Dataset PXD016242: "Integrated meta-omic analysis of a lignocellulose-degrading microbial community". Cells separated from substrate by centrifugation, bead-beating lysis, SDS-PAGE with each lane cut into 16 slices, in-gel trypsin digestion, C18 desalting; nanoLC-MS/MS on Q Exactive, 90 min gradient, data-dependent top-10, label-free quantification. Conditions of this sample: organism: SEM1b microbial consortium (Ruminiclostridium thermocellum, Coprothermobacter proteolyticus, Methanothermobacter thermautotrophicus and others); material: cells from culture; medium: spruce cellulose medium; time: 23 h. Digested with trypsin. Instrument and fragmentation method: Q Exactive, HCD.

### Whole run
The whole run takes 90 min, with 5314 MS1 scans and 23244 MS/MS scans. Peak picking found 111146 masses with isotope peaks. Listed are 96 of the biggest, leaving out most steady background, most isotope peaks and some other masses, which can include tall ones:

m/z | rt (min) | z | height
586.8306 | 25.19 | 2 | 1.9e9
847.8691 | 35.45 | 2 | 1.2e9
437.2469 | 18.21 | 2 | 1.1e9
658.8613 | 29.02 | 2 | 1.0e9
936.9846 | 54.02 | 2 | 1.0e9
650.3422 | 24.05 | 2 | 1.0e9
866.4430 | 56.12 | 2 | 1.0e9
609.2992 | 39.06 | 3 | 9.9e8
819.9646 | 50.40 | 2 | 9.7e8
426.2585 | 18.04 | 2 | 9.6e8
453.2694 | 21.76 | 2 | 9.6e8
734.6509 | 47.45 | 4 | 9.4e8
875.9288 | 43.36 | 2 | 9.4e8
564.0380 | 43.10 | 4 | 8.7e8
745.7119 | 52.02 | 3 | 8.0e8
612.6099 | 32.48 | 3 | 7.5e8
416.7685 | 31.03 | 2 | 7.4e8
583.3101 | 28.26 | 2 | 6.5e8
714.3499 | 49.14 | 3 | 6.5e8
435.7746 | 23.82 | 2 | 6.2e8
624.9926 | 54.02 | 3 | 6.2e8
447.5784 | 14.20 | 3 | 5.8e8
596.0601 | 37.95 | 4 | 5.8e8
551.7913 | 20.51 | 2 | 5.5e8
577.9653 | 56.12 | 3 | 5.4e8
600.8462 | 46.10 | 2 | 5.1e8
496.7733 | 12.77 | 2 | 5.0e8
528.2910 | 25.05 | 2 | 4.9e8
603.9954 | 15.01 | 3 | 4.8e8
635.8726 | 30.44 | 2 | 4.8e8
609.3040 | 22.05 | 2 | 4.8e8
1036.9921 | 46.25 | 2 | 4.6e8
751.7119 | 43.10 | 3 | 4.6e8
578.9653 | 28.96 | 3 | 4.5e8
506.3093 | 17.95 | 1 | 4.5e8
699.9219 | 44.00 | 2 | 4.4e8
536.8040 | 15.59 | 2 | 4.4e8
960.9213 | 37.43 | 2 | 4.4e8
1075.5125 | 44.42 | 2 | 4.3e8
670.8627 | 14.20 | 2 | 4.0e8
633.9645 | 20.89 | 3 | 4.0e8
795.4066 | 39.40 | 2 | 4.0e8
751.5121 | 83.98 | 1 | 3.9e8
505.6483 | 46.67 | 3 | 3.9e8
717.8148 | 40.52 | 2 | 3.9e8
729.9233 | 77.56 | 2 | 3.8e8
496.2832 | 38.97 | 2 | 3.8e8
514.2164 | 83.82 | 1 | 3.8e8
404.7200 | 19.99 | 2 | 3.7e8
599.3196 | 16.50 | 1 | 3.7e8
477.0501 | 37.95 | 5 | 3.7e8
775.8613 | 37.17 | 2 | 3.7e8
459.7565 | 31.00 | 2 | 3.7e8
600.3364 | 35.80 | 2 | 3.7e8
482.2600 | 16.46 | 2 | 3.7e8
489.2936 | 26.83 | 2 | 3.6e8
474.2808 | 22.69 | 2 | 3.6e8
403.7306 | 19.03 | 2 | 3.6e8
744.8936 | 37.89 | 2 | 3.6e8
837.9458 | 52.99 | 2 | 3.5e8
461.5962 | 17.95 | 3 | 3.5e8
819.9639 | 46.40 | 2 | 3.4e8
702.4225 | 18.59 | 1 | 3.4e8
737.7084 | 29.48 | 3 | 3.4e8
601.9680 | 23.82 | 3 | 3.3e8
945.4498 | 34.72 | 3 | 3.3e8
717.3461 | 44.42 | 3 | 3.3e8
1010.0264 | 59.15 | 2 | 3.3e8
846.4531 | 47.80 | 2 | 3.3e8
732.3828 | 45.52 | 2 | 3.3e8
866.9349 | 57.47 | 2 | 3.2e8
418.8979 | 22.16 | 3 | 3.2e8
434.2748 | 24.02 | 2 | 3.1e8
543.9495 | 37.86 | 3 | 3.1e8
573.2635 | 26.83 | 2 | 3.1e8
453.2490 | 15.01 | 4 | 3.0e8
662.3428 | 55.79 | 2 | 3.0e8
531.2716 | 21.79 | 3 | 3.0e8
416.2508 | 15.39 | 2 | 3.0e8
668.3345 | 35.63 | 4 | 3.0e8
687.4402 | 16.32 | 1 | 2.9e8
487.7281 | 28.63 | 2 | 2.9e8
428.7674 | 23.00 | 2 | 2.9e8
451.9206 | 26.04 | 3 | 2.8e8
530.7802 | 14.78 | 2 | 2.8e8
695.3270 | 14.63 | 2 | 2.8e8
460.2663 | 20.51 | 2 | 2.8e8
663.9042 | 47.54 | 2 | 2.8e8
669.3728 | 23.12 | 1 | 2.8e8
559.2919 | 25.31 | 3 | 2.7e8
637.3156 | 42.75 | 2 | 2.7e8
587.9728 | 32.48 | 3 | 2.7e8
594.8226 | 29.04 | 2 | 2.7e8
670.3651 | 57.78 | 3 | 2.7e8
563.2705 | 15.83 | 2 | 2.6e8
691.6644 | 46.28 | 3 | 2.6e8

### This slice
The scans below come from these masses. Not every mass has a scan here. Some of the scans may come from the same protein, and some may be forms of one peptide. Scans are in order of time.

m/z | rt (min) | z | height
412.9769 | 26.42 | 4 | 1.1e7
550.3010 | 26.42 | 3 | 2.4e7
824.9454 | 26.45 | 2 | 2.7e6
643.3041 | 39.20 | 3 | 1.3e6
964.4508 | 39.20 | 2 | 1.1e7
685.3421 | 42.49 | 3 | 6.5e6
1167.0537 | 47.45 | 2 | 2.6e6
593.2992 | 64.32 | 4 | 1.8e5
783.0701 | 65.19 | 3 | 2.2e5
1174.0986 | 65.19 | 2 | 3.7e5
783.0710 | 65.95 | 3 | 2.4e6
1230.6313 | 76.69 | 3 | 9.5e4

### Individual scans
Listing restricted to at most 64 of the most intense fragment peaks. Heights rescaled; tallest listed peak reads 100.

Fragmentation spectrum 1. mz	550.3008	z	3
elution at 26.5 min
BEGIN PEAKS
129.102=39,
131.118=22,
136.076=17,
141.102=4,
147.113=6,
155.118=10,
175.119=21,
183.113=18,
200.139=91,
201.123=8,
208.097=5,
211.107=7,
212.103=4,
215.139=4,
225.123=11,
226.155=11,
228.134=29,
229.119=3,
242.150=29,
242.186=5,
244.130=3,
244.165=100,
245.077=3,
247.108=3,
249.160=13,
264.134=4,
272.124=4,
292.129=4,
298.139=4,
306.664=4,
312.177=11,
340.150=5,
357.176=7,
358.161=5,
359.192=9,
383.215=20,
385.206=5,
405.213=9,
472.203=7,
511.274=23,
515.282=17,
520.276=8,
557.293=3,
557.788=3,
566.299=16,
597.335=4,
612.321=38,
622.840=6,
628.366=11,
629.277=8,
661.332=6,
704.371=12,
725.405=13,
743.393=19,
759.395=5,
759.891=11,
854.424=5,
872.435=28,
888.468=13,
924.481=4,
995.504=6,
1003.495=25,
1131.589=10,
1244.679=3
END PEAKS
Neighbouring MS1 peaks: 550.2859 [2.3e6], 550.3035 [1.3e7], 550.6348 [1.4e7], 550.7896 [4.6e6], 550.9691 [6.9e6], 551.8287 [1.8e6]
Fragment ions: 175.12: y1 +R, 312.18: y2 +H, 383.22: y3 +A, 511.27: y4 +Q, 612.32: y5 +T, 306.66: y5²⁺, 725.41: y6 +L, 888.47: y7 +Y, 1003.50: y8 +D, 1131.59: y9 +K, 566.30: y9²⁺, 1244.68: y10 +L, 622.84: y10²⁺, 704.37: y11²⁺ +Y, 242.15: b2 +IQ, 405.21: b3 +Y, 924.48: b7, 557.29: y9-H2O²⁺, 557.79: y9-NH3²⁺, 759.40: y12-H2O²⁺, 759.89: y12-NH3²⁺, 225.12: b2-NH3, 520.28: int. YLKD, 136.08: imm. Y
Proposed sequence: IQYLKDYLTQAHR
Probability: 0.99
Alternative assignments: none in contention
Protein: Beta-glucosidase A (bglA, P26208, Acetivibrio thermocellus)
Likely co-fragmented peptide: NLEDIGVDPK/2 at m/z 550.29, with 147.11: y1, 228.13: b2, 244.17: y2, 357.18: b3, 359.19: y3, 472.20: b4, 515.28: y5, 628.37: y6, 743.39: y7, 872.44: y8

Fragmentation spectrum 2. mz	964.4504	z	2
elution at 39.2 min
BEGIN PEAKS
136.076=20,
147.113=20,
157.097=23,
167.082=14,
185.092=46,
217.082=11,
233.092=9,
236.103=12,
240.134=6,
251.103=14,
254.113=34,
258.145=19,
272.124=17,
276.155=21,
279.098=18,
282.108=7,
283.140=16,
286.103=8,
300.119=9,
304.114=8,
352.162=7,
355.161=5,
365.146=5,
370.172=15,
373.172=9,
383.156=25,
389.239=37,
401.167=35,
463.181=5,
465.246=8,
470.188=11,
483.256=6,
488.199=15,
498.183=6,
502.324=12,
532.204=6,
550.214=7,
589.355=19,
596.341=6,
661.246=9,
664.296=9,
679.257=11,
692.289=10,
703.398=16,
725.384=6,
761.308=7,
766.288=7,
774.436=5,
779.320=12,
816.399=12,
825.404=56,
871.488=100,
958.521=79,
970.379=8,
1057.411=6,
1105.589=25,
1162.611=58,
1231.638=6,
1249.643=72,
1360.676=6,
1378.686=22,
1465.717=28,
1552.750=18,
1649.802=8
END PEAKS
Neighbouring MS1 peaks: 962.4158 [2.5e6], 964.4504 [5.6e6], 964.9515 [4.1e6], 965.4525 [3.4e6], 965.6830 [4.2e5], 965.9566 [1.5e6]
Fragment ions: 147.11: y1 +K, 276.16: y2 +E, 389.24: y3 +L, 502.32: y4 +I, 589.36: y5 +S, 703.40: y6 +N, 774.44: y7 +A, 871.49: y8 +P, 958.52: y9 +S, 1105.59: y10 +F, 1162.61: y11 +G, 1249.64: y12 +S, 1378.69: y13 +E, 1465.72: y14 +S, 1552.75: y15 +S, 1649.80: y16 +P, 825.40: y16²⁺, 279.10: b2 +YD, 463.18: b4 +PS, 550.21: b5 +S, 679.26: b6 +E, 766.29: b7 +S, 970.38: b9 +GF, 1057.41: b10 +S, 258.15: y2-H2O, 1231.64: y12-H2O, 1360.68: y13-H2O, 816.40: y16-H2O²⁺, 532.20: b5-H2O, 661.25: b6-H2O, 251.10: a2, 157.10: int. PS-CO, 167.08: int. PS-H2O, 185.09: int. PS, 217.08: int. SE, 254.11: int. PSS-H2O, 272.12: int. PSS, 282.11: int. DPS-H2O, 283.14: int. PAN, 286.10: int. SSE-H2O, 300.12: int. DPS, 304.11: int. SSE, 370.17: int. SPAN, 401.17: int. PSSE, 483.26: int. PANSI, 488.20: int. PSSES, 596.34: int. PANSIL, 136.08: imm. Y
Proposed sequence: YDPSSESGFSPANSILEK
Probability: 0.99
Alternative assignments: none in contention
Protein: Beta-glucosidase A (bglA, P26208, Acetivibrio thermocellus)

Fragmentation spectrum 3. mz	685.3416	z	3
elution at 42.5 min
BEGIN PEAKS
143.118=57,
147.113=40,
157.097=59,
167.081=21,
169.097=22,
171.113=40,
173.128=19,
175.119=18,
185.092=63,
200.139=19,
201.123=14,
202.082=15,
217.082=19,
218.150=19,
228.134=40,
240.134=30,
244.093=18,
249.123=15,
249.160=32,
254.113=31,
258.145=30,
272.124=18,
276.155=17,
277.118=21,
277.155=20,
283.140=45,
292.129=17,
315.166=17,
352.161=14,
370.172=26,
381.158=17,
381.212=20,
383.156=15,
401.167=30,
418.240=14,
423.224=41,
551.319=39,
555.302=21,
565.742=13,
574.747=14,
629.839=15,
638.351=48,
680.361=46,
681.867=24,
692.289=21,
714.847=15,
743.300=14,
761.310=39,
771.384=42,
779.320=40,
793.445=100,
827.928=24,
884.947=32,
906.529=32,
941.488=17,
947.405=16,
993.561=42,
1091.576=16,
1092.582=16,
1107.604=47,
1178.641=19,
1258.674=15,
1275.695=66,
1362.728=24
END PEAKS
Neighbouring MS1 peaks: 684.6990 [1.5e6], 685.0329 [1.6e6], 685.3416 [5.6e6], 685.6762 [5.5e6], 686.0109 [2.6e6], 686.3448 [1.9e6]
Fragment ions: 147.11: y1 +K, 276.16: y2 +E, 423.22: y3 +F, 551.32: y4 +K, 680.36: y5 +E, 793.45: y6 +L, 906.53: y7 +I, 993.56: y8 +S, 1107.60: y9 +N, 1178.64: y10 +A, 1275.70: y11 +P, 638.35: y11²⁺, 1362.73: y12 +S, 681.87: y12²⁺, 185.09: b2 +PS, 272.12: b3 +S, 401.17: b4 +E, 692.29: b7 +SGF, 779.32: b8 +S, 947.41: b10 +PA, 258.15: y2-H2O, 1258.67: y11-NH3, 629.84: y11-NH3²⁺, 167.08: b2-H2O, 254.11: b3-H2O, 383.16: b4-H2O, 761.31: b8-H2O, 157.10: a2, 169.10: int. PA, 173.13: int. SI-CO, 201.12: int. SI, 202.08: int. NS, 217.08: int. SE, 249.12: int. FE-CO, 277.12: int. FE, 283.14: int. PAN, 292.13: int. SGF, 315.17: int. NSI, 370.17: int. SPAN
Proposed sequence: PSSESGFSPANSILEKFEK
Probability: 0.99
Alternative assignments: none in contention
Protein: Beta-glucosidase A (bglA, P26208, Acetivibrio thermocellus)

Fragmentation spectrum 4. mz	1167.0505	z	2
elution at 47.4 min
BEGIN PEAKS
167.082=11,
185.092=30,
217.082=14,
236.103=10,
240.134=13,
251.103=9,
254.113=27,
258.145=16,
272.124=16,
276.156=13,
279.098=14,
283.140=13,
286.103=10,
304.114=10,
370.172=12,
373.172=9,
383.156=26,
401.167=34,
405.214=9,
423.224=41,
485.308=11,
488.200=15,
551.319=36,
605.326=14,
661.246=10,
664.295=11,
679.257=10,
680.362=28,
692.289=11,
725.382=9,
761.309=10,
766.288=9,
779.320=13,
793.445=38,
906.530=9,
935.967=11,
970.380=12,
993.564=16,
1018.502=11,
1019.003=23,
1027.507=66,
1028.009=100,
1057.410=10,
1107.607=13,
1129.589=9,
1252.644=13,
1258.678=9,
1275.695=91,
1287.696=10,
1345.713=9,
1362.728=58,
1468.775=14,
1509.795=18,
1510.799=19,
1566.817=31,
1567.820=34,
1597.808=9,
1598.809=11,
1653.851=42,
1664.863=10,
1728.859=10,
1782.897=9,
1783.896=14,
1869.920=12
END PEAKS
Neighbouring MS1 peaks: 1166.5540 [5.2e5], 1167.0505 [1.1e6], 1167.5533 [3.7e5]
Fragment ions: 276.16: y2 +EK, 423.22: y3 +F, 551.32: y4 +K, 680.36: y5 +E, 793.45: y6 +L, 906.53: y7 +I, 993.56: y8 +S, 1107.61: y9 +N, 1275.70: y11 +PA, 1362.73: y12 +S, 1509.80: y13 +F, 1566.82: y14 +G, 1653.85: y15 +S, 1782.90: y16 +E, 1869.92: y17 +S, 1027.51: y19²⁺ +PS, 279.10: b2 +YD, 679.26: b6, 766.29: b7 +S, 970.38: b9 +GF, 1057.41: b10 +S, 258.15: y2-H2O, 405.21: y3-H2O, 1258.68: y11-NH3, 1018.50: y19-H2O²⁺, 1019.00: y19-NH3²⁺, 661.25: b6-H2O, 251.10: a2, 167.08: int. PS-H2O, 185.09: int. PS, 217.08: int. SE, 254.11: int. PSS-H2O, 272.12: int. PSS, 283.14: int. PAN, 286.10: int. SSE-H2O, 304.11: int. SSE, 370.17: int. SPAN, 401.17: int. PSSE, 488.20: int. PSSES, 1028.01: y19²⁺ isotope, 1510.80: y13 isotope, 1567.82: y14 isotope, 1783.90: y16 isotope
Proposed sequence: YDPSSESGFSPANSILEKFEK with an M+1 precursor
Probability: 0.99
Alternative assignments: none in contention
Protein: Beta-glucosidase A (bglA, P26208, Acetivibrio thermocellus)

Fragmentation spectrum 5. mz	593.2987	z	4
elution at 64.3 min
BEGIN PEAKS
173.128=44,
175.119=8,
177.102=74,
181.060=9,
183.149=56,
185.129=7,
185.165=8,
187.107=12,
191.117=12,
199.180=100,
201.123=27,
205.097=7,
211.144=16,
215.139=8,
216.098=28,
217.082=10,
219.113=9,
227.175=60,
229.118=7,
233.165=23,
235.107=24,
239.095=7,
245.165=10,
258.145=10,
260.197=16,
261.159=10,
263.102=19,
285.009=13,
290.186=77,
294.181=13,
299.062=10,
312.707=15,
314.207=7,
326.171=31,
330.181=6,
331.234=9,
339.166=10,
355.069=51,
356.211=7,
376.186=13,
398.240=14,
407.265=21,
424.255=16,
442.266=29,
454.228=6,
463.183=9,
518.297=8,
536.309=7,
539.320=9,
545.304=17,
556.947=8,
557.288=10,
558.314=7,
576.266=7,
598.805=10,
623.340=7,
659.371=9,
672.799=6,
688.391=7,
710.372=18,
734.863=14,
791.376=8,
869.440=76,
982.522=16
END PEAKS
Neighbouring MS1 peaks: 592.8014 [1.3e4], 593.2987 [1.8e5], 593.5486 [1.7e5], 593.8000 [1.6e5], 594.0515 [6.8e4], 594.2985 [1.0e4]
Fragment ions: 260.20: y2 +IK, 407.27: y3 +F, 536.31: y4 +E, 623.34: y5 +S, 710.37: y6 +S, 227.18: b2 +LI, 314.21: b3 +S, 442.27: b4 +Q, 539.32: b5 +P, 518.30: y4-H2O, 424.26: b4-H2O, 199.18: a2
Proposed sequence: LISQPIDFIAFNNYSSEFIK, carrying an aluminium ion in place of three protons (+23.958 Da) at an undetermined site
Probability: 0.90
Alternative assignments: none in contention
Protein: Beta-glucosidase A (bglA, P26208, Acetivibrio thermocellus)

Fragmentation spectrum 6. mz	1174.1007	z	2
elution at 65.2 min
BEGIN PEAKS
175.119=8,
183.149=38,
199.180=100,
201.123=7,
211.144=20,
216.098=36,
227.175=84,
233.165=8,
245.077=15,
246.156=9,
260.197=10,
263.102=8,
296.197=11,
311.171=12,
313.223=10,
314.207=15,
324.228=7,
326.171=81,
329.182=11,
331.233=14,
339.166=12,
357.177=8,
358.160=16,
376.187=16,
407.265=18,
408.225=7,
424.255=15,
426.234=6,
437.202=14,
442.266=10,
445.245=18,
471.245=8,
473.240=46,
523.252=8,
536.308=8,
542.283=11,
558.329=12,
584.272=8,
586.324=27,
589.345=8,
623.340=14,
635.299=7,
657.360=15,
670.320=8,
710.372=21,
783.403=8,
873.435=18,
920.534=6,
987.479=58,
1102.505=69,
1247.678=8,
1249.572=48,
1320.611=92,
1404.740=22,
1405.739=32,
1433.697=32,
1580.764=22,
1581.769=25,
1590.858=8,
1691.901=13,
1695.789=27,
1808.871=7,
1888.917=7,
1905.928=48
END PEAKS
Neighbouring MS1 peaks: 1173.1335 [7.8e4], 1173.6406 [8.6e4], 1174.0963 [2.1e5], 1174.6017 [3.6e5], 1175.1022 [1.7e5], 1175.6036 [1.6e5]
Compared with scan 5, this peptide measures about 22.98 Da lighter. Recurring here: that scan's b2, b3, b4, y2, y3, y4, y5 and y6.
Fragment ions: 260.20: y2 +IK, 407.27: y3 +F, 536.31: y4 +E, 623.34: y5 +S, 710.37: y6 +S, 873.44: y7 +Y, 987.48: y8 +N, 1102.51: y9 +N[+0.9840], 1249.57: y10 +F, 1320.61: y11 +A, 1433.70: y12 +I, 1580.76: y13 +F, 1695.79: y14 +D, 1808.87: y15 +I, 1905.93: y16 +P, 227.18: b2 +LI, 314.21: b3 +S, 442.27: b4 +Q, 1888.92: y16-NH3, 296.20: b3-H2O, 424.26: b4-H2O, 199.18: a2, 183.15: int. PI-CO, 201.12: int. IS, 211.14: int. PI, 216.10: int. SQ, 263.10: int. DF, 311.17: int. ISQ-H2O, 326.17: int. PID, 329.18: int. ISQ, 376.19: int. IDF, 426.23: int. ISQP, 473.24: int. PIDF, 586.32: int. PIDFI, 657.36: int. PIDFIA, 1581.77: y13 isotope
Proposed sequence: LISQPIDFIAFN[+0.9840]NYSSEFIK
Probability: 0.95
Alternative assignments: none in contention
Protein: Beta-glucosidase A (bglA, P26208, Acetivibrio thermocellus)

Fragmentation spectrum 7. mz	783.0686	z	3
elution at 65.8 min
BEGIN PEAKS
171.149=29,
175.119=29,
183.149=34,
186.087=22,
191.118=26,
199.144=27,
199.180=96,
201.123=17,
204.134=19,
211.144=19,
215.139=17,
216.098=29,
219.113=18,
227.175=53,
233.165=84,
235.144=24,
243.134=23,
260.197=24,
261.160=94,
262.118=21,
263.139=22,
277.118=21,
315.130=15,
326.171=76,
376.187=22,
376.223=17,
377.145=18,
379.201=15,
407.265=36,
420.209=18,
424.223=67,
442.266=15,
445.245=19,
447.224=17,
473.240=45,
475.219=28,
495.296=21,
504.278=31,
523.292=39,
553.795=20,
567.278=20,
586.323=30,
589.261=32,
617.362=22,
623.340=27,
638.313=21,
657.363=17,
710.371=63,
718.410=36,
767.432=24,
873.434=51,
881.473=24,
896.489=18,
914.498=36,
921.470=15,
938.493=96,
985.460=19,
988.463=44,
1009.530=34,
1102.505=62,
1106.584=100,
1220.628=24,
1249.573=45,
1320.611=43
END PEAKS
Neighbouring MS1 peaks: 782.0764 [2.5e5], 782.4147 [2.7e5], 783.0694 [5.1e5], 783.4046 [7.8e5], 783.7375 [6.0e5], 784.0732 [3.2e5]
Same neutral mass as scan 6, in a different charge state. A modification may sit on another residue here, which would move the fragments between the two sites. Shared peaks include scan 6's y2, y3, y5, y6, y7, y9, y10 and y11.
Fragment ions: 260.20: y2 +IK, 407.27: y3 +F, 204.13: y3²⁺, 623.34: y5 +SE, 710.37: y6 +S, 873.43: y7 +Y, 988.46: y8 +N[+0.9840], 1102.51: y9 +N, 1249.57: y10 +F, 1320.61: y11 +A, 227.18: b2 +LI, 442.27: b4 +SQ, 767.43: b7 +PID, 914.50: b8 +F, 896.49: b8-H2O, 199.18: a2, 326.17: int. PID, 376.19: int. IDF, 377.15: int. FNN[+0.9840], 447.22: int. DFIA, 473.24: int. PIDF, 586.32: int. PIDFI, 657.36: int. PIDFIA
Proposed sequence: LISQPIDFIAFNN[+0.9840]YSSEFIK
Probability: 0.98
Alternative assignments: none in contention
Protein: Beta-glucosidase A (bglA, P26208, Acetivibrio thermocellus)

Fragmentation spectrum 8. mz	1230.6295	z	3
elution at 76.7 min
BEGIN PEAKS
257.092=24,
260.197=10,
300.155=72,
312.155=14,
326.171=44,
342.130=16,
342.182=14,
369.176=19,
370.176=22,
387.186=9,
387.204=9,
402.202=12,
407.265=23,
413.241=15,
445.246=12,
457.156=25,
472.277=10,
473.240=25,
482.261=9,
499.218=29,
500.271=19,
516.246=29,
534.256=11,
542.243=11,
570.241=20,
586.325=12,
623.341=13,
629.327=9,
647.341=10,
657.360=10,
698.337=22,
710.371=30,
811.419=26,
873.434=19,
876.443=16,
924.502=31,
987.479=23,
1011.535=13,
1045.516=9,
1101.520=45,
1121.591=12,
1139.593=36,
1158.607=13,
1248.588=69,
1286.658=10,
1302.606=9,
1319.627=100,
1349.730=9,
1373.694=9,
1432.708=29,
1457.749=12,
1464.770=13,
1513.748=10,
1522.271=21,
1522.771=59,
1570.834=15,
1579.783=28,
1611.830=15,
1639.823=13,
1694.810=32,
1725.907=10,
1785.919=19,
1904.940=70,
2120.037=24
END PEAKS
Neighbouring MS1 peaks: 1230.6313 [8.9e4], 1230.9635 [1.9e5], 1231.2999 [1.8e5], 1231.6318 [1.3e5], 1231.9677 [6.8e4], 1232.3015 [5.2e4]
Relative to scan 5, this peptide measures about 1319.70 Da heavier. The peaks in common include that scan's y2, y3, y5 and y6.
Fragment ions: 260.20: y2 +IK, 407.27: y3 +F, 623.34: y5 +SE, 710.37: y6 +S, 987.48: y8 +NY, 1101.52: y9 +N, 1248.59: y10 +F, 1319.63: y11 +A, 1432.71: y12 +I, 1579.78: y13 +F, 1694.81: y14 +D, 1904.94: y16 +PI, 2120.04: y18 +SQ, 1522.27: y26²⁺, 300.16: b3 +GIE, 413.24: b4 +L, 500.27: b5 +S, 647.34: b6 +F, 873.43: b8 +PE, 1457.75: b13, 1570.83: b14 +I, 1785.92: b16 +SQ, 1302.61: y11-NH3, 1513.75: y26-NH3²⁺, 482.26: b5-H2O, 629.33: b6-H2O, 1286.66: b23-NH3²⁺, 472.28: a5, 326.17: int. PID, 342.13: int. PED, 445.25: int. LSFP, 457.16: int. PEDD, 473.24: int. PIDF, 570.24: int. PEDDL, 586.33: int. PIDFI, 657.36: int. PIDFIA, 698.34: int. PEDDLK, 1522.77: y26²⁺ isotope
Proposed sequence: GIELSFPEDDLKLISQPIDFIAFNNYSSEFIK
Probability: 0.99
Alternative assignments: none in contention
Protein: Beta-glucosidase A (bglA, P26208, Acetivibrio thermocellus)

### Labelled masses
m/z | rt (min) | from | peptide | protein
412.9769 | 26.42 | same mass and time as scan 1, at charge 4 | IQYLKDYLTQAHR | bglA
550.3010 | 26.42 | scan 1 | IQYLKDYLTQAHR | bglA
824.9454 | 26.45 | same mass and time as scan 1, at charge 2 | IQYLKDYLTQAHR | bglA
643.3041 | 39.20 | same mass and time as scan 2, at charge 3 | YDPSSESGFSPANSILEK | bglA
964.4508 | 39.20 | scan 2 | YDPSSESGFSPANSILEK | bglA
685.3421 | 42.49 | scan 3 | PSSESGFSPANSILEKFEK | bglA
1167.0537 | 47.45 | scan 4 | YDPSSESGFSPANSILEKFEK with an M+1 precursor | bglA
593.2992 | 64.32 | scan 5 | LISQPIDFIAFNNYSSEFIK plus an aluminium ion in place of three protons (+23.958 Da), site not determined | bglA
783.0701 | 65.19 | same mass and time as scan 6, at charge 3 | LISQPIDFIAFN[+0.9840]NYSSEFIK | bglA
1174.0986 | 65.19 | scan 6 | LISQPIDFIAFN[+0.9840]NYSSEFIK | bglA
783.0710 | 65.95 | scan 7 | LISQPIDFIAFNN[+0.9840]YSSEFIK | bglA
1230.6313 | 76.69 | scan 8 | GIELSFPEDDLKLISQPIDFIAFNNYSSEFIK | bglA

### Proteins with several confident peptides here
- Scans 1, 2, 3, 4, 5, 6, 7 and 8: 6 peptides of Beta-glucosidase A (bglA, P26208, Acetivibrio thermocellus). These scans cover residues 271-323 and 376-388 of its 448 residues.